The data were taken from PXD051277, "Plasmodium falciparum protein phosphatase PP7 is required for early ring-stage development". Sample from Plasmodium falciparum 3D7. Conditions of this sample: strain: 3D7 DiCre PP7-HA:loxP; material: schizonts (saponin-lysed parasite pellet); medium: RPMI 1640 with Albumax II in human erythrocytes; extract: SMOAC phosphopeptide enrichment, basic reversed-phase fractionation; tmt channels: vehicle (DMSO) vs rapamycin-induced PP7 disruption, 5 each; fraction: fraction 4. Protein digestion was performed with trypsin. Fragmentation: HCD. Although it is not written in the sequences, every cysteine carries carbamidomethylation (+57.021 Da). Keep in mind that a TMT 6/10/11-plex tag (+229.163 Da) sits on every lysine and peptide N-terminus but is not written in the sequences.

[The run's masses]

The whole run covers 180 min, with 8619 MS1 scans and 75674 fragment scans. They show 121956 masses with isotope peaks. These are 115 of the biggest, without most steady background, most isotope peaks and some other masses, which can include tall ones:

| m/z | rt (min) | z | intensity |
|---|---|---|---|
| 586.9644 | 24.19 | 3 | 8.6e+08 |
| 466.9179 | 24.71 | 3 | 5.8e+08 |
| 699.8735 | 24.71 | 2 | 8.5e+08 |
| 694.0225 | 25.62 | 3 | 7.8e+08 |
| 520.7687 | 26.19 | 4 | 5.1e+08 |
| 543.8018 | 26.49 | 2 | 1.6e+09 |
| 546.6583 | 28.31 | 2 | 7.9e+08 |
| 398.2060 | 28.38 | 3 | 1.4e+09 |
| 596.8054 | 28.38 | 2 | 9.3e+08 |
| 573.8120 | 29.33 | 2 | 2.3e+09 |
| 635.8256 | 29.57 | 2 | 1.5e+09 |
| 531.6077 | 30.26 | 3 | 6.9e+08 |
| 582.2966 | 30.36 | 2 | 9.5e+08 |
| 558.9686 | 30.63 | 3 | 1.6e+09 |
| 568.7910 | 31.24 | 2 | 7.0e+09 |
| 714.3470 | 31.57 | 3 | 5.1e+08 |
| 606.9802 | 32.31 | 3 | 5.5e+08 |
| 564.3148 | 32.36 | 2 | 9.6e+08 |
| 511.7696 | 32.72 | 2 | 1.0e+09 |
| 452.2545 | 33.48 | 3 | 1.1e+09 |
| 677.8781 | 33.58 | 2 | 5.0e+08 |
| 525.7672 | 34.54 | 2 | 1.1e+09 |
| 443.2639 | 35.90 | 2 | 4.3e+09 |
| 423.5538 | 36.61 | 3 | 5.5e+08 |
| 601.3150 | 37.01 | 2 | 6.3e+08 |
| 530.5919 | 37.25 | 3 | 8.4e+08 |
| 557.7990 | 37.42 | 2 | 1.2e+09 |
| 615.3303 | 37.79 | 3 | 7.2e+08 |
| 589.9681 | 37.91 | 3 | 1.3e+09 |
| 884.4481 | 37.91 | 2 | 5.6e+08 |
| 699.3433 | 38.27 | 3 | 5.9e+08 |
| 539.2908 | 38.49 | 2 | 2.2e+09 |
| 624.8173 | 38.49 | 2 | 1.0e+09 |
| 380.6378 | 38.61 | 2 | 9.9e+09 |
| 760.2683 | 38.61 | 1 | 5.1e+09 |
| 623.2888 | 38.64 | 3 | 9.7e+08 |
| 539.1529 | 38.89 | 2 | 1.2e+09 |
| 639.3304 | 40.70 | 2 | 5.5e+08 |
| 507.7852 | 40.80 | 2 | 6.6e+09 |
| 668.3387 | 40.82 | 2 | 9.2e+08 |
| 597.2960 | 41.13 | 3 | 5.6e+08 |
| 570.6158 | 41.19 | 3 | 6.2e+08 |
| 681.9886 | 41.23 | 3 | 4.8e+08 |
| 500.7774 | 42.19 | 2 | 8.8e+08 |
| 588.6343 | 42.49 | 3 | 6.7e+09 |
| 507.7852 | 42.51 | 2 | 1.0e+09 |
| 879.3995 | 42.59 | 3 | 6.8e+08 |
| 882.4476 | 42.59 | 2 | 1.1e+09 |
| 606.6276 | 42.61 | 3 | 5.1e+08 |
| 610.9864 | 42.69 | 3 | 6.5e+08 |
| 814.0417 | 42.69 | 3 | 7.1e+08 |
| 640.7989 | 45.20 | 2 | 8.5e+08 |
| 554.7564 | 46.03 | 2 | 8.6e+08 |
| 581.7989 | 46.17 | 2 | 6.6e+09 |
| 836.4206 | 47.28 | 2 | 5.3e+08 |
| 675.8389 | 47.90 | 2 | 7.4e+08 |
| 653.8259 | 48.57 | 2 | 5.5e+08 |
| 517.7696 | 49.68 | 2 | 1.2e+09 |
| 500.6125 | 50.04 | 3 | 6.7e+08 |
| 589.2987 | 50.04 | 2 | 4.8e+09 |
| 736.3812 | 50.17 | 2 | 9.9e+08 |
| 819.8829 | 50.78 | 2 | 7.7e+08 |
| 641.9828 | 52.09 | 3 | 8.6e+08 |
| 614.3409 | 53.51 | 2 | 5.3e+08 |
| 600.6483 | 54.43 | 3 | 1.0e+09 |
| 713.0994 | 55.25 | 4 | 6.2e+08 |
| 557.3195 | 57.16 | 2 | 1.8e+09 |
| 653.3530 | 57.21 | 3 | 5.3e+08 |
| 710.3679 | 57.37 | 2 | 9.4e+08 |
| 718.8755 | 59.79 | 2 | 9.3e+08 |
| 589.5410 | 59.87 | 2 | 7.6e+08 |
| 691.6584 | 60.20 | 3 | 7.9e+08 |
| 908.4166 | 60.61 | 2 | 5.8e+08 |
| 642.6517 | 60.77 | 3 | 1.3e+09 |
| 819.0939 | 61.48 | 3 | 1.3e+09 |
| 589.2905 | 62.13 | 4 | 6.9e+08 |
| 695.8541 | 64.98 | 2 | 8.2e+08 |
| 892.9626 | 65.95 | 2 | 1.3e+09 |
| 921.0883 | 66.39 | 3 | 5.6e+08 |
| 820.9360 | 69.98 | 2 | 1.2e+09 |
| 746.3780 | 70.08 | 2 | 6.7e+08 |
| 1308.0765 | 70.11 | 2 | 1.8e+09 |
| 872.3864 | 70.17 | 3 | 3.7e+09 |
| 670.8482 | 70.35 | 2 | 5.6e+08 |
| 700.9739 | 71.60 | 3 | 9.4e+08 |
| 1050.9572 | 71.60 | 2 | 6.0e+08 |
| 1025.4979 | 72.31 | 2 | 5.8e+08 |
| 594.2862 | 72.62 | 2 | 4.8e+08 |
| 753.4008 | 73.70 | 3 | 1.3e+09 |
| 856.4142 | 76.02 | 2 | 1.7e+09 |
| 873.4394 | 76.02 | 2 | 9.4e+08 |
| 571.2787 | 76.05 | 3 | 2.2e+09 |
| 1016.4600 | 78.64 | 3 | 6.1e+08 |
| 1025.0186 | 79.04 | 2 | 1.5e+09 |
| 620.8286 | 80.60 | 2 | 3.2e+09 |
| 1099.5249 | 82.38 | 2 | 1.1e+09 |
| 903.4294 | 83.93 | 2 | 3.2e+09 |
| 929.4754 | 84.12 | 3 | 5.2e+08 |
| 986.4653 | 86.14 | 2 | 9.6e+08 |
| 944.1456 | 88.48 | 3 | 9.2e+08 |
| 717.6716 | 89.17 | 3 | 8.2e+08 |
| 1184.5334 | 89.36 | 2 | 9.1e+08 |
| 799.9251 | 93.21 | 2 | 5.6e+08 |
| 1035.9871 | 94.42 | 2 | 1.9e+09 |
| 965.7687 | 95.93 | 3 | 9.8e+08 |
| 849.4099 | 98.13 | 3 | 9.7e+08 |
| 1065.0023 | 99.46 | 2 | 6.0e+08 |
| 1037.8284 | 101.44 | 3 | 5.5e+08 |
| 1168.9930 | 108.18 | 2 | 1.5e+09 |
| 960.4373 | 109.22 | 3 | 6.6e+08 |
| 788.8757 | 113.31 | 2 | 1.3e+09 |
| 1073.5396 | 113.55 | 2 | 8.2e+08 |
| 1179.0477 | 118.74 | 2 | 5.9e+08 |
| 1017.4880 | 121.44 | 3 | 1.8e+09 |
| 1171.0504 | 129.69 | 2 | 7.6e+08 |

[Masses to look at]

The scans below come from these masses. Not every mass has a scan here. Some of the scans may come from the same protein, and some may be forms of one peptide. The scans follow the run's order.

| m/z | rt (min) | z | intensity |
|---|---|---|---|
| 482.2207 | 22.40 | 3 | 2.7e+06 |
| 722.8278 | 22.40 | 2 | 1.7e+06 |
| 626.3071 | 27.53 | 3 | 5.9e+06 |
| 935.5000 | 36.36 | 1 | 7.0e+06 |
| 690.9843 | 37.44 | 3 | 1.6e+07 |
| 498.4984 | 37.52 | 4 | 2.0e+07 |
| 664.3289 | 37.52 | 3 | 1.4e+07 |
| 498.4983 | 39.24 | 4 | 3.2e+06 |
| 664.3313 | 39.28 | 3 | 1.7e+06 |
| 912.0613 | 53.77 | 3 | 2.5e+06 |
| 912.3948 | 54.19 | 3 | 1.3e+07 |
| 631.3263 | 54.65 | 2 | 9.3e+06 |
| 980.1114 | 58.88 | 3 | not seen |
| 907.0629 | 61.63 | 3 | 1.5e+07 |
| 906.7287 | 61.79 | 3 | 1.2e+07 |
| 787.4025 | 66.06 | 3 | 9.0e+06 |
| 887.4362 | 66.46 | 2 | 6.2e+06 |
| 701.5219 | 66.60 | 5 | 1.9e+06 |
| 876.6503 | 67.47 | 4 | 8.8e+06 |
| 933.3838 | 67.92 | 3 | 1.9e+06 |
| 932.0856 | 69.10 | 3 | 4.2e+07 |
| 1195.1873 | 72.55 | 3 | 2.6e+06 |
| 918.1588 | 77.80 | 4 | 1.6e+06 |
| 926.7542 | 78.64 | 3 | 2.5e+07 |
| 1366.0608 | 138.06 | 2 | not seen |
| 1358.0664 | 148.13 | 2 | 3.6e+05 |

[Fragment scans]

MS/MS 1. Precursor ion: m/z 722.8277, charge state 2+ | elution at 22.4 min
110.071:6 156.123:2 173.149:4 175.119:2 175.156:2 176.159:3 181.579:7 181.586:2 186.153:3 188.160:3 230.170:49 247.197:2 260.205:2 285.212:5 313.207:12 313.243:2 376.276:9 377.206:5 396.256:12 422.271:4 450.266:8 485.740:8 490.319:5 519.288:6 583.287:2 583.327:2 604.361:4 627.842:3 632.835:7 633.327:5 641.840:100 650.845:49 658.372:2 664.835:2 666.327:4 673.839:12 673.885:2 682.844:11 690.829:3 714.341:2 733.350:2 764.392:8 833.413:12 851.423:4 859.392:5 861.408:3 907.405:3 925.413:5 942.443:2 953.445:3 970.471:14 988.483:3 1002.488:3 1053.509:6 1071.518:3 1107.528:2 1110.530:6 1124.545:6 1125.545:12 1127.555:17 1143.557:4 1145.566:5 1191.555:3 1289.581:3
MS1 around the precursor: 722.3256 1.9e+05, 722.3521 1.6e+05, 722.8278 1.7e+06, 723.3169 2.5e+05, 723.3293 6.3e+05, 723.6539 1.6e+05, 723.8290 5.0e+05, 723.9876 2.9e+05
Peptide call: M[+15.9949]HS[+79.9663]CNNK (almost certain)
Source protein: Basal complex protein BCP1 (PF3D7_1436200, Q8ILA2)
Peak identities: 376.276 -> y1 | 490.319 -> y2 | 604.361 -> y3 | 764.392 -> y4 | 377.206 -> b1 | 833.413 -> y5-H3PO4 | 970.471 -> y6-H3PO4 | 485.740 -> y6-H3PO4 2+ | 450.266 -> b2-CH4SO | 583.287 -> b3-H3PO4 | 673.839 -> precursor-H3PO4 2+ | 690.829 -> precursor-CH4SO 2+ | 110.071 -> imm H | 230.170 -> tag ion

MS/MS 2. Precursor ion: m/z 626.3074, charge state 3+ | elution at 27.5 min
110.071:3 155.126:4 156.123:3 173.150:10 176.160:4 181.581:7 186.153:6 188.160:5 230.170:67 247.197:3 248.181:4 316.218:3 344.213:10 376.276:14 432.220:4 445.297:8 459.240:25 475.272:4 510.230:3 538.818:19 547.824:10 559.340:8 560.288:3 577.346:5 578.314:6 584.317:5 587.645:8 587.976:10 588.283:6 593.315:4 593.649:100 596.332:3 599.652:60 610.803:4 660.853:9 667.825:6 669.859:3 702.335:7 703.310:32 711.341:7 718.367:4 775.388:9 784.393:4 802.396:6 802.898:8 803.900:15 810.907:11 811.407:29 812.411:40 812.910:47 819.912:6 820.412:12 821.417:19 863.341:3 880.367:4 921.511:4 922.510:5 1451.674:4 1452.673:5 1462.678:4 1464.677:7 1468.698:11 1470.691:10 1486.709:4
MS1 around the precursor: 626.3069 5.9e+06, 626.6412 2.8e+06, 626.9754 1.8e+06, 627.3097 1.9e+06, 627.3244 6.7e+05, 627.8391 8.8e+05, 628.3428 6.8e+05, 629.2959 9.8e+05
Peptide call: NDEDCKNS[+79.9663]K (almost certain)
Source protein: Basal complex protein BCP1 (PF3D7_1436200, Q8ILA2)
Peak identities: 376.276 -> y1 | 344.213 -> b1 | 459.240 -> b2 | 588.283 -> b3 | 703.310 -> b4 | 863.341 -> b5 | 610.803 -> b6 2+ | 667.825 -> b7 2+ | 445.297 -> y2-H3PO4 | 559.340 -> y3-H3PO4 | 538.818 -> y5-H3PO4 2+ | 596.332 -> y6-H3PO4 2+ | 660.853 -> y7-H3PO4 2+ | 718.367 -> y8-H3PO4 2+ | 702.335 -> b8-H3PO4 2+ | 316.218 -> a1 | 560.288 -> a3 | 593.649 -> precursor-H3PO4 3+ | 230.170 -> tag ion

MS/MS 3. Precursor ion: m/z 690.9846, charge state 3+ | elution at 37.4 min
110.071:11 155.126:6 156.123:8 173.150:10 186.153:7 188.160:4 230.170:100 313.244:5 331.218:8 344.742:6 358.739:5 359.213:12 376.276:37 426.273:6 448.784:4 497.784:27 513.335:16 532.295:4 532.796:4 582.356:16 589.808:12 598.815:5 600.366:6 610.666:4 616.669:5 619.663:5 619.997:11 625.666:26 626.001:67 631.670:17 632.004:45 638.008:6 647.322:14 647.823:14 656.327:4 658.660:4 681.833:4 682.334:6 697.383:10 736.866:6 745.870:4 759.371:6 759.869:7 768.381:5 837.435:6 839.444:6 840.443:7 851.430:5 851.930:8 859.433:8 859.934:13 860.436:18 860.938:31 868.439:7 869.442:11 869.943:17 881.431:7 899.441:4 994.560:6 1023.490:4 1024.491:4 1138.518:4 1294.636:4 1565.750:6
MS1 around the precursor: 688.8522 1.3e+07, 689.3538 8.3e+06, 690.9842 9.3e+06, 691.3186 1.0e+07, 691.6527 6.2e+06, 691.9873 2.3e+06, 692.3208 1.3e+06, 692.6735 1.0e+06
Peptide call: EKYDS[+79.9663]DDS[+79.9663]HK (almost certain)
Source protein: Basal complex protein BCP1 (PF3D7_1436200, Q8ILA2)
Peak identities: 376.276 -> y1 | 513.335 -> y2 | 359.213 -> b1 | 358.739 -> b2 2+ | 994.560 -> b4 | 497.784 -> b4 2+ | 582.356 -> y3-H3PO4 | 697.383 -> y4-H3PO4 | 532.295 -> b5-H3PO4 2+ | 589.808 -> b6-H3PO4 2+ | 647.322 -> b7-H3PO4 2+ | 331.218 -> a1 | 110.071 -> imm H | 230.170 -> tag ion | 532.796 -> b5-H3PO4 2+ iso1 | 647.823 -> b7-H3PO4 2+ iso1

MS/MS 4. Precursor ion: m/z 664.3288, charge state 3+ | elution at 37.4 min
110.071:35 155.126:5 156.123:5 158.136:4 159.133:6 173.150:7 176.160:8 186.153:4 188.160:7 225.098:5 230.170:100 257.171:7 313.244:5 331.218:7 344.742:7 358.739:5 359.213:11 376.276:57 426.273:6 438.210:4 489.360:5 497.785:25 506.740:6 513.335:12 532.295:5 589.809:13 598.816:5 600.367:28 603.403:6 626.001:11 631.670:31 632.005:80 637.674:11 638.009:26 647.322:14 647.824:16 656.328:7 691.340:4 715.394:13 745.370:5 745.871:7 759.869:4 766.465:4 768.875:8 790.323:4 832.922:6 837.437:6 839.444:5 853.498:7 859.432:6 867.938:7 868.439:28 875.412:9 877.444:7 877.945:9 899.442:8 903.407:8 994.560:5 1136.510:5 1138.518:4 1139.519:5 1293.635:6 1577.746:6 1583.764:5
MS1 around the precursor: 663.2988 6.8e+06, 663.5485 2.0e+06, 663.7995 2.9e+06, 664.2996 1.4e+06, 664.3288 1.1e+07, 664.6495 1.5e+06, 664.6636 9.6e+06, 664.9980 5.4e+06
Compared with scan 3, this peptide measures about 79.97 Da lighter. The peaks in common include that scan's b1, b2 2+, b4, b4 2+, y1 and y2.
Peptide call: EKYDS[+79.9663]DDSHK (almost certain)
Source protein: Basal complex protein BCP1 (PF3D7_1436200, Q8ILA2)
Peak identities: 376.276 -> y1 | 513.335 -> y2 | 257.171 -> y2 2+ | 600.367 -> y3 | 715.394 -> y4 | 359.213 -> b1 | 358.739 -> b2 2+ | 994.560 -> b4 | 497.785 -> b4 2+ | 899.442 -> y6-H3PO4 | 532.295 -> b5-H3PO4 2+ | 589.809 -> b6-H3PO4 2+ | 1293.635 -> b7-H3PO4 | 647.322 -> b7-H3PO4 2+ | 331.218 -> a1 | 631.670 -> precursor-H3PO4 3+ | 110.071 -> imm H | 230.170 -> tag ion | 647.824 -> b7-H3PO4 2+ iso1

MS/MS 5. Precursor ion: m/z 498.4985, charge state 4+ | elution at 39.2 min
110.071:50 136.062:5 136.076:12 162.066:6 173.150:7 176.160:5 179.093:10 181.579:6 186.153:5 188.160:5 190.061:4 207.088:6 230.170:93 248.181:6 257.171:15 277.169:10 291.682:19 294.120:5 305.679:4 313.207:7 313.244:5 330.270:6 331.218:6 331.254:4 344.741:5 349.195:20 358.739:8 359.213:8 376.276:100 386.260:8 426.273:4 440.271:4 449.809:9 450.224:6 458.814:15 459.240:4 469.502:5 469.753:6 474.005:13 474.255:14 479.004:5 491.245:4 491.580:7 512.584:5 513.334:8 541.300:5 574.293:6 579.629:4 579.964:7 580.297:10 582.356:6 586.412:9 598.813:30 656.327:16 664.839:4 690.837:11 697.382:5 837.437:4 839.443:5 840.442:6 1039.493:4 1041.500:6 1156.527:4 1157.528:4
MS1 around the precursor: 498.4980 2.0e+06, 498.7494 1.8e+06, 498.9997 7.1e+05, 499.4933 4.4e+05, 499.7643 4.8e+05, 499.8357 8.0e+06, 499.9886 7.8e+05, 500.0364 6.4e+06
The same neutral mass as scan 4, in a different charge state, but 2 min later. A modification may sit on another residue here, which would move the fragments between the two sites. The peaks in common include that scan's b1, b2 2+, y1, y2 and y2 2+.
Peptide call: EKYDSDDS[+79.9663]HK (almost certain)
Source protein: Basal complex protein BCP1 (PF3D7_1436200, Q8ILA2)
Peak identities: 376.276 -> y1 | 513.334 -> y2 | 257.171 -> y2 2+ | 359.213 -> b1 | 358.739 -> b2 2+ | 440.271 -> b3 2+ | 541.300 -> b5 2+ | 598.813 -> b6 2+ | 656.327 -> b7 2+ | 582.356 -> y3-H3PO4 | 291.682 -> y3-H3PO4 2+ | 697.382 -> y4-H3PO4 | 349.195 -> y4-H3PO4 2+ | 450.224 -> y6-H3PO4 2+ | 690.837 -> b8-H3PO4 2+ | 331.218 -> a1 | 474.005 -> precursor-H3PO4 4+ | 110.071 -> imm H | 136.076 -> imm Y | 230.170 -> tag ion | 474.255 -> precursor-H3PO4 4+ iso1

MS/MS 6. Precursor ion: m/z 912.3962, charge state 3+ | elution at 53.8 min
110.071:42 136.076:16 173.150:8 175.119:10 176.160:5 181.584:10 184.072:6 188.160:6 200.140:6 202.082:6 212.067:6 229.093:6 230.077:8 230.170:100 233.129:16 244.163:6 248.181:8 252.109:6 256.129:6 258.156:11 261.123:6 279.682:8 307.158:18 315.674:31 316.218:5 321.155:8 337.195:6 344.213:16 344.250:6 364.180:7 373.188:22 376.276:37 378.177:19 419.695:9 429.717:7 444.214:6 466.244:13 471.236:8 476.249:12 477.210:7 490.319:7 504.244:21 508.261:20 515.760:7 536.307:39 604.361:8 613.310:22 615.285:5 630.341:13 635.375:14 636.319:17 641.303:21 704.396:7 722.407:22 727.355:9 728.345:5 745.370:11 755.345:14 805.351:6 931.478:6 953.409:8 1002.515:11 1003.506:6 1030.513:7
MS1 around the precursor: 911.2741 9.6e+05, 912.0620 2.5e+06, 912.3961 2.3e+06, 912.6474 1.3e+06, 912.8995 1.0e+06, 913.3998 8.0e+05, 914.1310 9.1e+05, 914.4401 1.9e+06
Peptide call: NCHNM[+15.9949]DNGTDS[+79.9663]VDNLSVCK picked at isotope +1 (about even); else NCHNM[+15.9949]DNGT[+79.9663]DSVDNLSVCK picked at isotope +1 (less likely); else NCHNM[+15.9949]DNGTDSVDNLS[+79.9663]VCK picked at isotope +1 (less likely)
Localization is not certain.
Source protein: Basal complex protein BCP1 (PF3D7_1436200, Q8ILA2)
Peak identities, taking the likeliest candidate: 376.276 -> y1 | 536.307 -> y2 | 635.375 -> y3 | 722.407 -> y4 | 344.213 -> b1 | 504.244 -> b2 | 641.303 -> b3 | 321.155 -> b3 2+ | 755.345 -> b4 | 378.177 -> b4 2+ | 704.396 -> y4-H2O | 953.409 -> b6-CH4SO | 316.218 -> a1 | 476.249 -> a2 | 613.310 -> a3 | 727.355 -> a4 | 110.071 -> imm H | 230.170 -> tag ion

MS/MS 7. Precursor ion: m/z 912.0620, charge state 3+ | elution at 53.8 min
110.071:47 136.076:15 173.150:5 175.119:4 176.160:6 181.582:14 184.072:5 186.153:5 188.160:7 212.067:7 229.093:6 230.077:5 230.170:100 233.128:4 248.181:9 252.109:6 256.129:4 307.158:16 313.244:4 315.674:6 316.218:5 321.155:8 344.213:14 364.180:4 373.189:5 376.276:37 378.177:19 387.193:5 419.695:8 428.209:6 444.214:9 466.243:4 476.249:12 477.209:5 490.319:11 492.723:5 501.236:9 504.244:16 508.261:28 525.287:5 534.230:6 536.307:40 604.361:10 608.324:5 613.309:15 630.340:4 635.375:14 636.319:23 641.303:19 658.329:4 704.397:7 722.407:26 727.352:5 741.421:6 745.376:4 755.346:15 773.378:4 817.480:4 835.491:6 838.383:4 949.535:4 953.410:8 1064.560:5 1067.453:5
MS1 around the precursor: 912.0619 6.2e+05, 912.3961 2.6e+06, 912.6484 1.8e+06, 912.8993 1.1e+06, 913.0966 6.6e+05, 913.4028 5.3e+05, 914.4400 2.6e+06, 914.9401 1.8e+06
Peptide call: NCHNM[+15.9949]DNGTDS[+79.9663]VDNLSVCK (about even); else NCHNM[+15.9949]DNGT[+79.9663]DSVDNLSVCK (about even)
Localization is not certain.
Source protein: Basal complex protein BCP1 (PF3D7_1436200, Q8ILA2)
Peak identities, taking the likeliest candidate: 376.276 -> y1 | 536.307 -> y2 | 635.375 -> y3 | 722.407 -> y4 | 835.491 -> y5 | 949.535 -> y6 | 1064.560 -> y7 | 344.213 -> b1 | 504.244 -> b2 | 641.303 -> b3 | 321.155 -> b3 2+ | 755.346 -> b4 | 378.177 -> b4 2+ | 704.397 -> y4-H2O | 817.480 -> y5-H2O | 838.383 -> b5-CH4SO | 953.410 -> b6-CH4SO | 1067.453 -> b7-CH4SO | 316.218 -> a1 | 476.249 -> a2 | 613.309 -> a3 | 727.352 -> a4 | 230.077 -> internal-DN | 252.109 -> internal-HN | 110.071 -> imm H | 230.170 -> tag ion

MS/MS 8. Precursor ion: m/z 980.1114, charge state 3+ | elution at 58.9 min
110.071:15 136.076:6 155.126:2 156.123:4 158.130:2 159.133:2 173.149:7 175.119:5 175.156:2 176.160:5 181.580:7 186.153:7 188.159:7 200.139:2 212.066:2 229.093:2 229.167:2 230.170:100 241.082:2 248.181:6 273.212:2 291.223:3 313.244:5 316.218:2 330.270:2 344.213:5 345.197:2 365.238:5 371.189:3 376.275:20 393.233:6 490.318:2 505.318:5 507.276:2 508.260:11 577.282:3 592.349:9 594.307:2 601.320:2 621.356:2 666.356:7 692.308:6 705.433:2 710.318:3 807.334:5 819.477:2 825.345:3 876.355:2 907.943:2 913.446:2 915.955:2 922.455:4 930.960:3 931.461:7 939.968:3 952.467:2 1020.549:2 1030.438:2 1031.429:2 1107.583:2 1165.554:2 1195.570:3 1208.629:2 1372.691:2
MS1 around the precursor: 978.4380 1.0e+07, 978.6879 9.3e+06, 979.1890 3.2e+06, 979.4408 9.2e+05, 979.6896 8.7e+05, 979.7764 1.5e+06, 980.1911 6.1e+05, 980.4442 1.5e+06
Peptide call: YDSDDS[+79.9663]HKY[+79.9663]TSSNNLSEK picked at isotope +1 (more likely than not); else YDS[+79.9663]DDSHKY[+79.9663]TSSNNLSEK picked at isotope +1 (less likely); else YDSDDS[+79.9663]HKYT[+79.9663]SSNNLSEK picked at isotope +1 (less likely)
Localization is not certain.
Source protein: Basal complex protein BCP1 (PF3D7_1436200, Q8ILA2)
Peak identities, taking the likeliest candidate: 376.275 -> y1 | 505.318 -> y2 | 592.349 -> y3 | 705.433 -> y4 | 819.477 -> y5 | 1020.549 -> y7 | 1107.583 -> y8 | 1208.629 -> y9 | 393.233 -> b1 | 508.260 -> b2 | 710.318 -> b4 | 825.345 -> b5 | 344.213 -> y4-H2O 2+ | 577.282 -> b3-H2O | 692.308 -> b4-H2O | 807.334 -> b5-H2O | 1031.429 -> b7-H3PO4 | 365.238 -> a1 | 110.071 -> imm H | 136.076 -> imm Y | 230.170 -> tag ion

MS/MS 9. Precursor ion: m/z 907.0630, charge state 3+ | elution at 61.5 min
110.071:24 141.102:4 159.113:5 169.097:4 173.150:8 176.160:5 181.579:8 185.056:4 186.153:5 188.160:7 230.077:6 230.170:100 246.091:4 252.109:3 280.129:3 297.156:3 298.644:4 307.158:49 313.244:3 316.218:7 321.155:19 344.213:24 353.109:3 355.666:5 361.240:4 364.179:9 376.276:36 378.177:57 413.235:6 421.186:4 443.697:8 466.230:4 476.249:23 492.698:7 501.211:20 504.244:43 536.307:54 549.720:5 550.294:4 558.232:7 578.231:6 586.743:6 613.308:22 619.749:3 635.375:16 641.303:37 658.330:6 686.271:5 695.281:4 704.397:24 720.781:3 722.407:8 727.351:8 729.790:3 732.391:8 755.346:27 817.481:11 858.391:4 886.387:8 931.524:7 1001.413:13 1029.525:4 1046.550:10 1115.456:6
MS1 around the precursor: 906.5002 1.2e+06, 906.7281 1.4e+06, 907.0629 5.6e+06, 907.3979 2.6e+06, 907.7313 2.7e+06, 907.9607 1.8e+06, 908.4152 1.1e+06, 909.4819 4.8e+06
Peptide call: NCHNMDNGTDSVDNLS[+79.9663]VCK picked at isotope +1 (almost certain)
Source protein: Basal complex protein BCP1 (PF3D7_1436200, Q8ILA2)
Peak identities: 376.276 -> y1 | 536.307 -> y2 | 635.375 -> y3 | 344.213 -> b1 | 504.244 -> b2 | 641.303 -> b3 | 321.155 -> b3 2+ | 755.346 -> b4 | 378.177 -> b4 2+ | 886.387 -> b5 | 443.697 -> b5 2+ | 1001.413 -> b6 | 501.211 -> b6 2+ | 1115.456 -> b7 | 558.232 -> b7 2+ | 586.743 -> b8 2+ | 704.397 -> y4-H3PO4 | 817.481 -> y5-H3PO4 | 931.524 -> y6-H3PO4 | 1046.550 -> y7-H3PO4 | 492.698 -> b6-NH3 2+ | 549.720 -> b7-NH3 2+ | 578.231 -> b8-NH3 2+ | 686.271 -> b10-NH3 2+ | 729.790 -> b11-NH3 2+ | 316.218 -> a1 | 476.249 -> a2 | 613.308 -> a3 | 727.351 -> a4 | 858.391 -> a5 | 230.077 -> internal-DN | 246.091 -> internal-NM | 252.109 -> internal-HN | 110.071 -> imm H | 230.170 -> tag ion

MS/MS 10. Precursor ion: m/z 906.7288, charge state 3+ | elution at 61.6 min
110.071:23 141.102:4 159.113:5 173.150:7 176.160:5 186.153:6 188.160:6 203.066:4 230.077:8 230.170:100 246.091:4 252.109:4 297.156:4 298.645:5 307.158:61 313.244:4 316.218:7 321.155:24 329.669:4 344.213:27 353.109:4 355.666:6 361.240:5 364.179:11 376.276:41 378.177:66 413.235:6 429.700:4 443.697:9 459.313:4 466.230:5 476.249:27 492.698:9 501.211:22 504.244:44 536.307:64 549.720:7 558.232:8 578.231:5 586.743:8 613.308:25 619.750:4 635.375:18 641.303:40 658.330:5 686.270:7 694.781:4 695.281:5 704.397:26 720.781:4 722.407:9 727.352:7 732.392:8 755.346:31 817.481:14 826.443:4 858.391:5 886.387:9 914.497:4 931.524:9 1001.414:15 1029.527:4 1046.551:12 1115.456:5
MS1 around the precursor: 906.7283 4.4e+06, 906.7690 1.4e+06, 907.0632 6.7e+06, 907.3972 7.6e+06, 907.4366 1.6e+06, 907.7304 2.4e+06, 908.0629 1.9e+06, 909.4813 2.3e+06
Peptide call: NCHNMDNGTDSVDNLS[+79.9663]VCK (almost certain)
Source protein: Basal complex protein BCP1 (PF3D7_1436200, Q8ILA2)
Peak identities: 376.276 -> y1 | 536.307 -> y2 | 635.375 -> y3 | 344.213 -> b1 | 504.244 -> b2 | 641.303 -> b3 | 321.155 -> b3 2+ | 755.346 -> b4 | 378.177 -> b4 2+ | 886.387 -> b5 | 443.697 -> b5 2+ | 1001.414 -> b6 | 501.211 -> b6 2+ | 1115.456 -> b7 | 558.232 -> b7 2+ | 586.743 -> b8 2+ | 694.781 -> b10 2+ | 704.397 -> y4-H3PO4 | 817.481 -> y5-H3PO4 | 931.524 -> y6-H3PO4 | 1046.551 -> y7-H3PO4 | 492.698 -> b6-NH3 2+ | 549.720 -> b7-NH3 2+ | 578.231 -> b8-NH3 2+ | 686.270 -> b10-NH3 2+ | 316.218 -> a1 | 476.249 -> a2 | 613.308 -> a3 | 727.352 -> a4 | 858.391 -> a5 | 203.066 -> internal-DS | 230.077 -> internal-DN | 246.091 -> internal-NM | 252.109 -> internal-HN | 110.071 -> imm H | 230.170 -> tag ion | 695.281 -> b10 2+ iso1

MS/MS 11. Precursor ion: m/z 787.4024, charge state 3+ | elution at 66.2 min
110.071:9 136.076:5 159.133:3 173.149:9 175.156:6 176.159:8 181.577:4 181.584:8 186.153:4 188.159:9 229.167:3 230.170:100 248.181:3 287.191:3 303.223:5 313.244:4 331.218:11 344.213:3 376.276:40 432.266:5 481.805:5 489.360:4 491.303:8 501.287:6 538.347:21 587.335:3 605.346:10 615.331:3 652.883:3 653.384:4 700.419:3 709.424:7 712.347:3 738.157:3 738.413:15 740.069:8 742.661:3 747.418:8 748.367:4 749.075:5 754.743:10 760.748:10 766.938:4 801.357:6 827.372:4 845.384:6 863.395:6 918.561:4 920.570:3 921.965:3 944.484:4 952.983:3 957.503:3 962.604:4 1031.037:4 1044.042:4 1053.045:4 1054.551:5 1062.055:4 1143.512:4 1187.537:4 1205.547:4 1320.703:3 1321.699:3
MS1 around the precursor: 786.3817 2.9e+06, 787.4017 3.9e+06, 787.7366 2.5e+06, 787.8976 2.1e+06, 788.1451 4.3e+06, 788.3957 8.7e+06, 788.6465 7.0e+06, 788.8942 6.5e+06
Peptide call: TTS[+79.9663]NDDINDIKNDK (highly likely)
Source protein: Basal complex protein BCP1 (PF3D7_1436200, Q8ILA2)
Peak identities: 376.276 -> y1 | 491.303 -> y2 | 605.346 -> y3 | 962.604 -> y4 | 481.805 -> y4 2+ | 538.347 -> y5 2+ | 652.883 -> y7 2+ | 709.424 -> y8 2+ | 766.938 -> y9 2+ | 331.218 -> b1 | 432.266 -> b2 | 587.335 -> y3-H2O | 700.419 -> y8-H2O 2+ | 501.287 -> b3-H3PO4 | 615.331 -> b4-H3PO4 | 845.384 -> b6-H3PO4 | 1187.537 -> b9-H3PO4 | 303.223 -> a1 | 754.743 -> precursor-H3PO4 3+ | 230.170 -> tag ion | 653.384 -> y7 2+ iso1

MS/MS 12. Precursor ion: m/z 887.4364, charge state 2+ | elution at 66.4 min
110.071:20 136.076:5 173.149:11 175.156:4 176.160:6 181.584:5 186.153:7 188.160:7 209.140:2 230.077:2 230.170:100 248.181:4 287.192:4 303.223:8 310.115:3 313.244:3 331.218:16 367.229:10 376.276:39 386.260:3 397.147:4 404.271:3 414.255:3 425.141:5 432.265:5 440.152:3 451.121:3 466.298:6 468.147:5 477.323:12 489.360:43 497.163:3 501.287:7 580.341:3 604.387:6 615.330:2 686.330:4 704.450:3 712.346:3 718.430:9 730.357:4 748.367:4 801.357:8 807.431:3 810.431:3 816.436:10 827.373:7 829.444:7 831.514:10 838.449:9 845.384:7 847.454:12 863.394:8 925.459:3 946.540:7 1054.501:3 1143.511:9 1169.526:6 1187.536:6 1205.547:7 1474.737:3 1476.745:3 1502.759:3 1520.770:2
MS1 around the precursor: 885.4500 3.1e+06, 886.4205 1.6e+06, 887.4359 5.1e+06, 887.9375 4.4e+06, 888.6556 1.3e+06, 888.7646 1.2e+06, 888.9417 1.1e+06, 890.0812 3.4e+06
Relative to scan 11, the neutral mass is about 586.33 Da lighter. The peaks in common include scan 11's b1, b2 and y1.
Peptide call: TTS[+79.9663]NDDINDIK (almost certain)
Source protein: Basal complex protein BCP1 (PF3D7_1436200, Q8ILA2)
Peak identities: 376.276 -> y1 | 489.360 -> y2 | 604.387 -> y3 | 718.430 -> y4 | 831.514 -> y5 | 946.540 -> y6 | 331.218 -> b1 | 432.265 -> b2 | 414.255 -> b2-H2O | 501.287 -> b3-H3PO4 | 615.330 -> b4-H3PO4 | 730.357 -> b5-H3PO4 | 845.384 -> b6-H3PO4 | 1187.536 -> b9-H3PO4 | 303.223 -> a1 | 404.271 -> a2 | 838.449 -> precursor-H3PO4 2+ | 230.170 -> tag ion

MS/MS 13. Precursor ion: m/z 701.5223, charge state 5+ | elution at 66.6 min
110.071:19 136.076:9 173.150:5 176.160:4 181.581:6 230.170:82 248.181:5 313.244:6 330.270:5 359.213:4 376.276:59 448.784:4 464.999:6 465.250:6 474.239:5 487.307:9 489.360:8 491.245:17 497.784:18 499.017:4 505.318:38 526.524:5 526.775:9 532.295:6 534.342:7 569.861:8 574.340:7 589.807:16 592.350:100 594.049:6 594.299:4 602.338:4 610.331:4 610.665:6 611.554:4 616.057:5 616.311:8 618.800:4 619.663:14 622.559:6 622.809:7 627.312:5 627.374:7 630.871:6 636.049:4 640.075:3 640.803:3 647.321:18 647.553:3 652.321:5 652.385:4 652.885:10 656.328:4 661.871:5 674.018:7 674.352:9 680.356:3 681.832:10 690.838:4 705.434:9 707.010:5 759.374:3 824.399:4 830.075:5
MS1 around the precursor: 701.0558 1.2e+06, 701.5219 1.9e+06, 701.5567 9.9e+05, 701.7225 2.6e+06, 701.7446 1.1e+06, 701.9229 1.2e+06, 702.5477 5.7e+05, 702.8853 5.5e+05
Peptide call: EKYDS[+79.9663]DDSHKYTS[+79.9663]S[+79.9663]NNLSEK (less likely); else EKYDS[+79.9663]DDSHKYT[+79.9663]S[+79.9663]SNNLSEK (less likely); else EKYDS[+79.9663]DDSHKYT[+79.9663]SS[+79.9663]NNLSEK (less likely); else EKYDS[+79.9663]DDSHKY[+79.9663]TS[+79.9663]SNNLSEK (less likely)
Localization is not certain.
Source protein: Basal complex protein BCP1 (PF3D7_1436200, Q8ILA2), if the peptide is right
Peak identities, taking the likeliest candidate: 376.276 -> y1 | 505.318 -> y2 | 592.350 -> y3 | 705.434 -> y4 | 359.213 -> b1 | 497.784 -> b4 2+ | 487.307 -> y2-H2O | 574.340 -> y3-H2O | 532.295 -> b5-H3PO4 2+ | 589.807 -> b6-H3PO4 2+ | 647.321 -> b7-H3PO4 2+ | 690.838 -> b8-H3PO4 2+ | 759.374 -> b9-H3PO4 2+ | 110.071 -> imm H | 136.076 -> imm Y | 230.170 -> tag ion

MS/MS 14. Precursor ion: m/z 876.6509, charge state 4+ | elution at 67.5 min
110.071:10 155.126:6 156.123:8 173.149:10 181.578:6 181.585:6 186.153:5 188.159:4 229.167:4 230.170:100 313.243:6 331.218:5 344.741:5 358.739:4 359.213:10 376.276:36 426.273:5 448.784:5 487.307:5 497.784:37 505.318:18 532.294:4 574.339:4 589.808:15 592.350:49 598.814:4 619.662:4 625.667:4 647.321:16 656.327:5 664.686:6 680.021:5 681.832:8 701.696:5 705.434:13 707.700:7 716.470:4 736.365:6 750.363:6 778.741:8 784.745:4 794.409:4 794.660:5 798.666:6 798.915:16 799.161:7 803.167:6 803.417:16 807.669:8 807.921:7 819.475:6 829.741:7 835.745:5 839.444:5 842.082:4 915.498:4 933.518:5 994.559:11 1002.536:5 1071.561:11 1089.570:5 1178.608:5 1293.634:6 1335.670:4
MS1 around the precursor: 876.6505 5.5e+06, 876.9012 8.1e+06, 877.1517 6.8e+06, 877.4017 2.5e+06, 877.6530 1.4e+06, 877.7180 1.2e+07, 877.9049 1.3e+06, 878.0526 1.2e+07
Peptide call: EKYDS[+79.9663]DDS[+79.9663]HKYTSS[+79.9663]NNLSEK (less likely); else EKYDS[+79.9663]DDSHKY[+79.9663]TSS[+79.9663]NNLSEK (less likely); else EKYDS[+79.9663]DDSHKYT[+79.9663]SS[+79.9663]NNLSEK (less likely); else EKYDS[+79.9663]DDS[+79.9663]HKYTS[+79.9663]SNNLSEK (less likely)
Localization is not certain.
Source protein: Basal complex protein BCP1 (PF3D7_1436200, Q8ILA2), if the peptide is right
Peak identities, taking the likeliest candidate: 376.276 -> y1 | 505.318 -> y2 | 592.350 -> y3 | 705.434 -> y4 | 819.475 -> y5 | 933.518 -> y6 | 359.213 -> b1 | 716.470 -> b2 | 358.739 -> b2 2+ | 994.559 -> b4 | 497.784 -> b4 2+ | 487.307 -> y2-H2O | 574.339 -> y3-H2O | 1002.536 -> y7-H3PO4 | 1089.570 -> y8-H3PO4 | 532.294 -> b5-H3PO4 2+ | 1178.608 -> b6-H3PO4 | 589.808 -> b6-H3PO4 2+ | 1293.634 -> b7-H3PO4 | 647.321 -> b7-H3PO4 2+ | 331.218 -> a1 | 110.071 -> imm H | 230.170 -> tag ion

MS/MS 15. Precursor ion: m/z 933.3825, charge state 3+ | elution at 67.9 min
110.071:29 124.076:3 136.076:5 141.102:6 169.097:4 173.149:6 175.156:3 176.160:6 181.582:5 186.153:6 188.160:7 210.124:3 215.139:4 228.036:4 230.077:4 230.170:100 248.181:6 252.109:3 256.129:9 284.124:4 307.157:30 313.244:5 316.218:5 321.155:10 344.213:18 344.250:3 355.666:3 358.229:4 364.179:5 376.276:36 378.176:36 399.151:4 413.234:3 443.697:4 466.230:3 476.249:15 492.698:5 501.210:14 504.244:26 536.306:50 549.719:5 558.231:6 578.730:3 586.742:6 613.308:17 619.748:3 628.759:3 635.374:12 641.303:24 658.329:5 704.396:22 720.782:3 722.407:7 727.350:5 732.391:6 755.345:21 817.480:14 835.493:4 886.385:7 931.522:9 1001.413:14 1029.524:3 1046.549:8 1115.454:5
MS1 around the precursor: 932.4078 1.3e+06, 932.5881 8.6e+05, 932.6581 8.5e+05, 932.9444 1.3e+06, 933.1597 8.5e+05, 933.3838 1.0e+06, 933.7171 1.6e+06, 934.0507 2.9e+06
Relative to scan 10, the neutral mass is about 79.96 Da heavier. The peaks in common include that scan's b6, b6 2+, b7, b7 2+, b8 2+, y1, y2 and y3.
Peptide call: NCHNMDNGTDS[+79.9663]VDNLS[+79.9663]VCK (about even); else NCHNMDNGT[+79.9663]DSVDNLS[+79.9663]VCK (less likely)
Localization is not certain.
Source protein: Basal complex protein BCP1 (PF3D7_1436200, Q8ILA2)
Peak identities, taking the likeliest candidate: 376.276 -> y1 | 536.306 -> y2 | 635.374 -> y3 | 344.213 -> b1 | 504.244 -> b2 | 641.303 -> b3 | 321.155 -> b3 2+ | 755.345 -> b4 | 378.176 -> b4 2+ | 886.385 -> b5 | 443.697 -> b5 2+ | 1001.413 -> b6 | 501.210 -> b6 2+ | 1115.454 -> b7 | 558.231 -> b7 2+ | 586.742 -> b8 2+ | 704.396 -> y4-H3PO4 | 817.480 -> y5-H3PO4 | 931.522 -> y6-H3PO4 | 1046.549 -> y7-H3PO4 | 492.698 -> b6-NH3 2+ | 549.719 -> b7-NH3 2+ | 628.759 -> b9-NH3 2+ | 316.218 -> a1 | 476.249 -> a2 | 613.308 -> a3 | 727.350 -> a4 | 230.077 -> internal-DN | 252.109 -> internal-HN | 110.071 -> imm H | 230.170 -> tag ion

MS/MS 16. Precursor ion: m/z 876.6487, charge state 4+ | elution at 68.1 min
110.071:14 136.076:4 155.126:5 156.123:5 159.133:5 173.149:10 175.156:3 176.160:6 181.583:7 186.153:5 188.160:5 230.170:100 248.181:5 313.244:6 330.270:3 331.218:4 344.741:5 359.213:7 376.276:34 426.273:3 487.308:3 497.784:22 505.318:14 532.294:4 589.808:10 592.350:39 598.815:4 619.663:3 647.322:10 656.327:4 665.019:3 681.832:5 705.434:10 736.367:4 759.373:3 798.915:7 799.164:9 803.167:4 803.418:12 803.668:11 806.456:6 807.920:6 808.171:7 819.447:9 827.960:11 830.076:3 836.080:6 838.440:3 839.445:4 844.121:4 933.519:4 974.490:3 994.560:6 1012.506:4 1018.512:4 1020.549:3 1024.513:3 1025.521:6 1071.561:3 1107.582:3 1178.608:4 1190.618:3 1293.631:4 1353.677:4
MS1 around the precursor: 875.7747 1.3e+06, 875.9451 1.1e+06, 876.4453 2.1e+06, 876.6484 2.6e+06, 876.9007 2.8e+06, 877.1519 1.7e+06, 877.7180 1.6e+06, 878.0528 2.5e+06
Compared with scan 3, the neutral mass is about 1432.63 Da heavier. Recurring here: scan 3's b1, b4, b4 2+ and y1.
Peptide call: EKYDS[+79.9663]DDS[+79.9663]HKYT[+79.9663]SSNNLSEK (more likely than not); else EKYDS[+79.9663]DDS[+79.9663]HKYTS[+79.9663]SNNLSEK (less likely); else EKYDS[+79.9663]DDSHKY[+79.9663]T[+79.9663]SSNNLSEK (less likely); else EKYDS[+79.9663]DDS[+79.9663]HKY[+79.9663]TSSNNLSEK (less likely)
Localization is not certain.
Source protein: Basal complex protein BCP1 (PF3D7_1436200, Q8ILA2)
Peak identities, taking the likeliest candidate: 376.276 -> y1 | 505.318 -> y2 | 592.350 -> y3 | 705.434 -> y4 | 933.519 -> y6 | 1020.549 -> y7 | 1107.582 -> y8 | 359.213 -> b1 | 994.560 -> b4 | 497.784 -> b4 2+ | 487.308 -> y2-H2O | 1190.618 -> y9-H3PO4 | 1353.677 -> y10-H3PO4 | 532.294 -> b5-H3PO4 2+ | 1178.608 -> b6-H3PO4 | 589.808 -> b6-H3PO4 2+ | 1293.631 -> b7-H3PO4 | 647.322 -> b7-H3PO4 2+ | 331.218 -> a1 | 110.071 -> imm H | 136.076 -> imm Y | 230.170 -> tag ion

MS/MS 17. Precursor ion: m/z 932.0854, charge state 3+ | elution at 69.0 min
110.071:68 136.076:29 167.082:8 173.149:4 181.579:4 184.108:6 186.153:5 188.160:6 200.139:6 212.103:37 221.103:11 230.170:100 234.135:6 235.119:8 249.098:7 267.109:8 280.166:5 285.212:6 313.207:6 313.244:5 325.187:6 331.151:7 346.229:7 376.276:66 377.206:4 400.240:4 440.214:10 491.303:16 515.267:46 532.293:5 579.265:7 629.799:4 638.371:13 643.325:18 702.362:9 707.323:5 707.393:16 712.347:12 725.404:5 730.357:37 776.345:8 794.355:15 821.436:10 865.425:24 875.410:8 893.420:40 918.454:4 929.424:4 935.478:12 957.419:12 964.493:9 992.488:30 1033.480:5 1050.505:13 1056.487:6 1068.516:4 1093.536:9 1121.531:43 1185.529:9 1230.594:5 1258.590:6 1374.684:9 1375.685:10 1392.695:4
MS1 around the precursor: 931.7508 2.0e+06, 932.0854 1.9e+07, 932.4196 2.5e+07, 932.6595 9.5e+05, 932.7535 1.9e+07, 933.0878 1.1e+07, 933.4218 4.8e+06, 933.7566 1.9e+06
Peptide call: M[+15.9949]SDQSYVEHPNIDNNS[+79.9663]FDK (almost certain)
Source protein: Basal complex protein BCP1 (PF3D7_1436200, Q8ILA2)
Peak identities: 376.276 -> y1 | 491.303 -> y2 | 638.371 -> y3 | 377.206 -> b1 | 579.265 -> b3 | 707.323 -> b4 | 794.355 -> b5 | 957.419 -> b6 | 1056.487 -> b7 | 1185.529 -> b8 | 707.393 -> y4-H3PO4 | 821.436 -> y5-H3PO4 | 935.478 -> y6-H3PO4 | 1050.505 -> y7-H3PO4 | 1374.684 -> y10-H3PO4 | 400.240 -> b2-CH4SO | 515.267 -> b3-CH4SO | 643.325 -> b4-CH4SO | 730.357 -> b5-CH4SO | 776.345 -> b5-H2O | 893.420 -> b6-CH4SO | 992.488 -> b7-CH4SO | 1121.531 -> b8-CH4SO | 1258.590 -> b9-CH4SO | 929.424 -> b14-H2O 2+ | 325.187 -> internal-PNI | 440.214 -> internal-PNID | 110.071 -> imm H | 136.076 -> imm Y | 230.170 -> tag ion | 1375.685 -> y10-H3PO4 iso1

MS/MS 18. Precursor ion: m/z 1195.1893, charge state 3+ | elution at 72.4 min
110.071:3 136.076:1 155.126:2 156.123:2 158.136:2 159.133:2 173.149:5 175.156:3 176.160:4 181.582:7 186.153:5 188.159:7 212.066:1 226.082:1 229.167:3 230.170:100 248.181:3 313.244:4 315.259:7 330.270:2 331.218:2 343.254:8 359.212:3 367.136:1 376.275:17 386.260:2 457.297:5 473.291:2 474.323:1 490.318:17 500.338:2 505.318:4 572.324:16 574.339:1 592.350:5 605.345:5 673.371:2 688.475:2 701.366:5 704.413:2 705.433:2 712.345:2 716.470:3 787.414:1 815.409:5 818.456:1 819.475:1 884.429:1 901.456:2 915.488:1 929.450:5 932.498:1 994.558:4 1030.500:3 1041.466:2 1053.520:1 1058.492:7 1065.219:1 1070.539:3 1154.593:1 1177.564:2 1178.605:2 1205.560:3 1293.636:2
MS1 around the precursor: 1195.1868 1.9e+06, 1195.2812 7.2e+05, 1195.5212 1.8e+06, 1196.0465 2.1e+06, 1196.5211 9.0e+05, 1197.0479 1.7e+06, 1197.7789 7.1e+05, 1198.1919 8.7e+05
Peptide call: EKYDS[+79.9663]DDS[+79.9663]HKYTS[+79.9663]S[+79.9663]NNLSEK (less likely); else EKYDS[+79.9663]DDS[+79.9663]HKYT[+79.9663]S[+79.9663]SNNLSEK (less likely); else EKYDS[+79.9663]DDSHKYT[+79.9663]S[+79.9663]S[+79.9663]NNLSEK (less likely); else EKYDS[+79.9663]DDS[+79.9663]HKYT[+79.9663]SS[+79.9663]NNLSEK (less likely)
Localization is not certain.
Source protein: Basal complex protein BCP1 (PF3D7_1436200, Q8ILA2), if the peptide is right
Peak identities, taking the likeliest candidate: 376.275 -> y1 | 505.318 -> y2 | 592.350 -> y3 | 705.433 -> y4 | 819.475 -> y5 | 359.212 -> b1 | 716.470 -> b2 | 994.558 -> b4 | 574.339 -> y3-H2O | 1178.605 -> b6-H3PO4 | 1293.636 -> b7-H3PO4 | 331.218 -> a1 | 688.475 -> a2 | 110.071 -> imm H | 136.076 -> imm Y | 230.170 -> tag ion

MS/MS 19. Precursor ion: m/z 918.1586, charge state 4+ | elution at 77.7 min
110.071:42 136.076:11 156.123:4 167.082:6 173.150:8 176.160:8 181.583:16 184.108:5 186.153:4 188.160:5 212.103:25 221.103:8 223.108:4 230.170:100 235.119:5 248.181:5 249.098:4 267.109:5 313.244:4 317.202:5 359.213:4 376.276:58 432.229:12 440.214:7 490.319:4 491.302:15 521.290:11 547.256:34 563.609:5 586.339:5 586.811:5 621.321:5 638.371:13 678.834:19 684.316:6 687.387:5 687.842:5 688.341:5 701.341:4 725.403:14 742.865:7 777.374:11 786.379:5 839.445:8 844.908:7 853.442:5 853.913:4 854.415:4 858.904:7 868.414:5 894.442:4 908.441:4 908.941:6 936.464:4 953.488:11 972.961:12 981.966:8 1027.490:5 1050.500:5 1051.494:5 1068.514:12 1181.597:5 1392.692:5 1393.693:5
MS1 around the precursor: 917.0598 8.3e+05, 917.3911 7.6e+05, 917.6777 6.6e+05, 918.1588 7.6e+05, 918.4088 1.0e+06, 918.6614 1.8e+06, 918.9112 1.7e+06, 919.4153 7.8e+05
Relative to scan 17, the neutral mass is about 875.37 Da heavier. Recurring here: scan 17's y1, y2 and y3.
Peptide call: SDDHKMS[+79.9663]DQSY[+79.9663]VEHPNIDNNSFDK (highly likely); else SDDHKMS[+79.9663]DQS[+79.9663]YVEHPNIDNNSFDK (less likely)
Localization is not certain.
Source protein: Basal complex protein BCP1 (PF3D7_1436200, Q8ILA2)
Peak identities, taking the likeliest candidate: 376.276 -> y1 | 491.302 -> y2 | 638.371 -> y3 | 725.403 -> y4 | 839.445 -> y5 | 953.488 -> y6 | 1068.514 -> y7 | 1181.597 -> y8 | 1392.692 -> y10 | 317.202 -> b1 | 432.229 -> b2 | 547.256 -> b3 | 684.316 -> b4 | 521.290 -> b5 2+ | 586.811 -> b6 2+ | 936.464 -> y6-NH3 | 1050.500 -> y7-H2O | 1051.494 -> y7-NH3 | 687.842 -> y10-H2O 2+ | 688.341 -> y10-NH3 2+ | 621.321 -> b7-H3PO4 2+ | 678.834 -> b8-H3PO4 2+ | 742.865 -> b9-H3PO4 2+ | 786.379 -> b10-H3PO4 2+ | 184.108 -> internal-PN-CO | 212.103 -> internal-PN | 235.119 -> internal-HP | 249.098 -> internal-EH-H2O | 267.109 -> internal-EH | 440.214 -> internal-PNID | 110.071 -> imm H | 136.076 -> imm Y | 230.170 -> tag ion | 1393.693 -> y10 iso1

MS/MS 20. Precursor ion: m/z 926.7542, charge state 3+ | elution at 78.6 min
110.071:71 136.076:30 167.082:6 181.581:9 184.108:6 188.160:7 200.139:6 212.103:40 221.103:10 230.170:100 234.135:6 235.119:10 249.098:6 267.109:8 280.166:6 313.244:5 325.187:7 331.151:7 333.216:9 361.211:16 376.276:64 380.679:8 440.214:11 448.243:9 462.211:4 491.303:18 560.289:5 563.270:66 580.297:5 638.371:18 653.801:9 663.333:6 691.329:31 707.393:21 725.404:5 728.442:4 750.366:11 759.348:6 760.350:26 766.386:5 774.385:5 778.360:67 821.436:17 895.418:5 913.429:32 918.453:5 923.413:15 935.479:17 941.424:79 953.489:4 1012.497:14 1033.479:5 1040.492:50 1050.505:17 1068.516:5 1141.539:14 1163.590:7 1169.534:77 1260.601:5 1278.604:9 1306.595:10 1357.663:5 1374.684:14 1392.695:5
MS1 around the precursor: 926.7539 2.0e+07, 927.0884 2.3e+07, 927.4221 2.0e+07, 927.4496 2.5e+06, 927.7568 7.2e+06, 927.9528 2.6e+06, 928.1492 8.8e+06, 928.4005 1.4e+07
Relative to scan 17, the neutral mass is about 15.99 Da lighter. Recurring here: that scan's y1, y2 and y3. Moved by the same mass: scan 17's b1 to 361.211, b3 to 563.270, b4 to 691.329, b5 to 778.360, b6 to 941.424.
Peptide call: MSDQSYVEHPNIDNNS[+79.9663]FDK (almost certain)
Source protein: Basal complex protein BCP1 (PF3D7_1436200, Q8ILA2)
Peak identities: 376.276 -> y1 | 491.303 -> y2 | 638.371 -> y3 | 361.211 -> b1 | 448.243 -> b2 | 563.270 -> b3 | 691.329 -> b4 | 778.360 -> b5 | 941.424 -> b6 | 1040.492 -> b7 | 1169.534 -> b8 | 1306.595 -> b9 | 653.801 -> b9 2+ | 759.348 -> b11 2+ | 707.393 -> y4-H3PO4 | 821.436 -> y5-H3PO4 | 935.479 -> y6-H3PO4 | 1050.505 -> y7-H3PO4 | 1163.590 -> y8-H3PO4 | 1374.684 -> y10-H3PO4 | 760.350 -> b5-H2O | 923.413 -> b6-H2O | 333.216 -> a1 | 663.333 -> a4 | 750.366 -> a5 | 913.429 -> a6 | 1012.497 -> a7 | 1141.539 -> a8 | 1278.604 -> a9 | 184.108 -> internal-PN-CO | 212.103 -> internal-PN | 235.119 -> internal-HP | 249.098 -> internal-EH-H2O | 267.109 -> internal-EH | 325.187 -> internal-PNI | 440.214 -> internal-PNID | 110.071 -> imm H | 136.076 -> imm Y | 230.170 -> tag ion

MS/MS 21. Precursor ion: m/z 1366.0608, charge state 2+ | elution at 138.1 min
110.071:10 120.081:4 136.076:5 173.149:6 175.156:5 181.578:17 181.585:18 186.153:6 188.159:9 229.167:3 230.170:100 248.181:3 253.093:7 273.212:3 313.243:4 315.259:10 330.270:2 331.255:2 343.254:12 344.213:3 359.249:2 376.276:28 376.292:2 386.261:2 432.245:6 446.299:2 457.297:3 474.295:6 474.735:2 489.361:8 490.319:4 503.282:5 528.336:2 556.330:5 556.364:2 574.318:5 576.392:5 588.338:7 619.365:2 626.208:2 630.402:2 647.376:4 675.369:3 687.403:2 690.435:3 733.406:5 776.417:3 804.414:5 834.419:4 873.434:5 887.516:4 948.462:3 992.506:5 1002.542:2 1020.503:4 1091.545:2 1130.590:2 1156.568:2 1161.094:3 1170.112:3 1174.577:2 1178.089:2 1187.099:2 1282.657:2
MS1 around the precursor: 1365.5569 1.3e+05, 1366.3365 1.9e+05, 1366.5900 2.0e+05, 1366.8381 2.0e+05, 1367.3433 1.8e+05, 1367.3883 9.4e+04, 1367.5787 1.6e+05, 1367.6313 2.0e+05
Peptide call: LMNSES[+79.9663]FAT[+79.9663]S[+79.9663]QDM[+15.9949]NNSIK (highly likely)
Source protein: Basal complex protein BCP1 (PF3D7_1436200, Q8ILA2)
Peak identities: 376.276 -> y1 | 489.361 -> y2 | 576.392 -> y3 | 690.435 -> y4 | 343.254 -> b1 | 474.295 -> b2 | 588.338 -> b3 | 675.369 -> b4 | 804.414 -> b5 | 359.249 -> y1-NH3 | 887.516 -> y6-CH4SO | 1002.542 -> y7-CH4SO | 873.434 -> b6-H3PO4 | 1020.503 -> b7-H3PO4 | 1091.545 -> b8-H3PO4 | 315.259 -> a1 | 446.299 -> a2 | 647.376 -> a4 | 776.417 -> a5 | 120.081 -> imm F | 230.170 -> tag ion

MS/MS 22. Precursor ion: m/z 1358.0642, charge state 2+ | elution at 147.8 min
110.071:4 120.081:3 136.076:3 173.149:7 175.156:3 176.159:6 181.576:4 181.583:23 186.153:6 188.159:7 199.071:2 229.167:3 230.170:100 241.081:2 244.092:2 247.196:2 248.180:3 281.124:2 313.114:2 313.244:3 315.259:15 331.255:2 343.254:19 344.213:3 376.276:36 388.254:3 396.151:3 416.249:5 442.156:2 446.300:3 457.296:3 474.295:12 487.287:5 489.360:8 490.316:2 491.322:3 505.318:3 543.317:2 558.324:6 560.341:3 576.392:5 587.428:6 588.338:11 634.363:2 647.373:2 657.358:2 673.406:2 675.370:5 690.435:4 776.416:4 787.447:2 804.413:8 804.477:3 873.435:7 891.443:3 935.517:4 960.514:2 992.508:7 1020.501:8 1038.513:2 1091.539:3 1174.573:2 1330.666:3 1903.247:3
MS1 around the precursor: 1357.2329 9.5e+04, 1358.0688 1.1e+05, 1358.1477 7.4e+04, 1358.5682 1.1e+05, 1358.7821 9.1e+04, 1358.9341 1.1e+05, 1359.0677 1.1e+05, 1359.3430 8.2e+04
Peptide call: unknown

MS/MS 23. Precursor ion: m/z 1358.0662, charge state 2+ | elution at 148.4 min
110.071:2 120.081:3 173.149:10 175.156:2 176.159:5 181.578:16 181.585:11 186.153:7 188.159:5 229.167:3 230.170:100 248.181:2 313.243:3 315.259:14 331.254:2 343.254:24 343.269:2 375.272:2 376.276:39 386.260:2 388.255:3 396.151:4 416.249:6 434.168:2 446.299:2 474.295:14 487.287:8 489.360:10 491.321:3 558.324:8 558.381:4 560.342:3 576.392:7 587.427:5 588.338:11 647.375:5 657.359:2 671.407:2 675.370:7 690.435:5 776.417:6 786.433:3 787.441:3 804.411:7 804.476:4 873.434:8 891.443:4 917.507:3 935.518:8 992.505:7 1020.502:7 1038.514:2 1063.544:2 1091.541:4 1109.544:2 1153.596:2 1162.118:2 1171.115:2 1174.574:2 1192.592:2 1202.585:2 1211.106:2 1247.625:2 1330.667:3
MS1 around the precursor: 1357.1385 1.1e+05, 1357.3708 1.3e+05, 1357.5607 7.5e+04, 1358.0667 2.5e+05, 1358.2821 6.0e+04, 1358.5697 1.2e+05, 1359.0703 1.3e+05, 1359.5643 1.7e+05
Peptide call: not identified

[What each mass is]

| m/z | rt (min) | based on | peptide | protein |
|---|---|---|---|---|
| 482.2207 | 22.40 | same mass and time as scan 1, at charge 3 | M[+15.9949]HS[+79.9663]CNNK | Basal complex protein BCP1 (Q8ILA2) |
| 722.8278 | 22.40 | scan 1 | M[+15.9949]HS[+79.9663]CNNK | Basal complex protein BCP1 (Q8ILA2) |
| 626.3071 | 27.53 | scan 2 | NDEDCKNS[+79.9663]K | Basal complex protein BCP1 (Q8ILA2) |
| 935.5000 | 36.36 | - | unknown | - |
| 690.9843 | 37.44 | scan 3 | EKYDS[+79.9663]DDS[+79.9663]HK | Basal complex protein BCP1 (Q8ILA2) |
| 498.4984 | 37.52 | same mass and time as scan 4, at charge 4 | EKYDS[+79.9663]DDSHK | Basal complex protein BCP1 (Q8ILA2) |
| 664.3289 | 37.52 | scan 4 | EKYDS[+79.9663]DDSHK | Basal complex protein BCP1 (Q8ILA2) |
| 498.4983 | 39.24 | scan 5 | EKYDSDDS[+79.9663]HK | Basal complex protein BCP1 (Q8ILA2) |
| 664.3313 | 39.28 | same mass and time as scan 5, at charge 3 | EKYDSDDS[+79.9663]HK | Basal complex protein BCP1 (Q8ILA2) |
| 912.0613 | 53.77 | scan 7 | NCHNM[+15.9949]DNGTDS[+79.9663]VDNLSVCK (site uncertain) | Basal complex protein BCP1 (Q8ILA2) |
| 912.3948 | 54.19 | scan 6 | NCHNM[+15.9949]DNGTDS[+79.9663]VDNLSVCK picked at isotope +1 (site uncertain) | Basal complex protein BCP1 (Q8ILA2) |
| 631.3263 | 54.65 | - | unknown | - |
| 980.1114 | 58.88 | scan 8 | YDSDDS[+79.9663]HKY[+79.9663]TSSNNLSEK picked at isotope +1 (site uncertain) | Basal complex protein BCP1 (Q8ILA2) |
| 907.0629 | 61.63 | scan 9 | NCHNMDNGTDSVDNLS[+79.9663]VCK picked at isotope +1 | Basal complex protein BCP1 (Q8ILA2) |
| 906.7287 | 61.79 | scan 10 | NCHNMDNGTDSVDNLS[+79.9663]VCK | Basal complex protein BCP1 (Q8ILA2) |
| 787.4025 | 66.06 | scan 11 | TTS[+79.9663]NDDINDIKNDK | Basal complex protein BCP1 (Q8ILA2) |
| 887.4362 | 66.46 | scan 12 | TTS[+79.9663]NDDINDIK | Basal complex protein BCP1 (Q8ILA2) |
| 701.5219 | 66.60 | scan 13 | EKYDS[+79.9663]DDSHKYTS[+79.9663]S[+79.9663]NNLSEK (only a guess) | Basal complex protein BCP1 (Q8ILA2), if the peptide is right |
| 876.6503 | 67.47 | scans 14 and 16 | EKYDS[+79.9663]DDS[+79.9663]HKYT[+79.9663]SSNNLSEK (site uncertain) | Basal complex protein BCP1 (Q8ILA2) |
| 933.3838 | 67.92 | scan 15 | NCHNMDNGTDS[+79.9663]VDNLS[+79.9663]VCK (site uncertain) | Basal complex protein BCP1 (Q8ILA2) |
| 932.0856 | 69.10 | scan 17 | M[+15.9949]SDQSYVEHPNIDNNS[+79.9663]FDK | Basal complex protein BCP1 (Q8ILA2) |
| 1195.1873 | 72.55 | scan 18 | EKYDS[+79.9663]DDS[+79.9663]HKYTS[+79.9663]S[+79.9663]NNLSEK (only a guess) | Basal complex protein BCP1 (Q8ILA2), if the peptide is right |
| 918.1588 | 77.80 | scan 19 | SDDHKMS[+79.9663]DQSY[+79.9663]VEHPNIDNNSFDK (site uncertain) | Basal complex protein BCP1 (Q8ILA2) |
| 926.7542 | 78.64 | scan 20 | MSDQSYVEHPNIDNNS[+79.9663]FDK | Basal complex protein BCP1 (Q8ILA2) |
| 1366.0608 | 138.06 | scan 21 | LMNSES[+79.9663]FAT[+79.9663]S[+79.9663]QDM[+15.9949]NNSIK | Basal complex protein BCP1 (Q8ILA2) |
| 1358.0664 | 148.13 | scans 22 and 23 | unknown | - |

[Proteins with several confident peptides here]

- Scans 1, 2, 3, 4, 5, 6, 7, 8, 9, 10, 11, 12, 15, 16, 17, 19, 20 and 21: 11 peptides of Basal complex protein BCP1 (PF3D7_1436200, Q8ILA2). These scans cover residues 205-224, 287-293, 378-391, 436-459, 517-525, 560-577 and 584-602 of its 2269 residues. Scans 13, 14 and 18 may belong here too.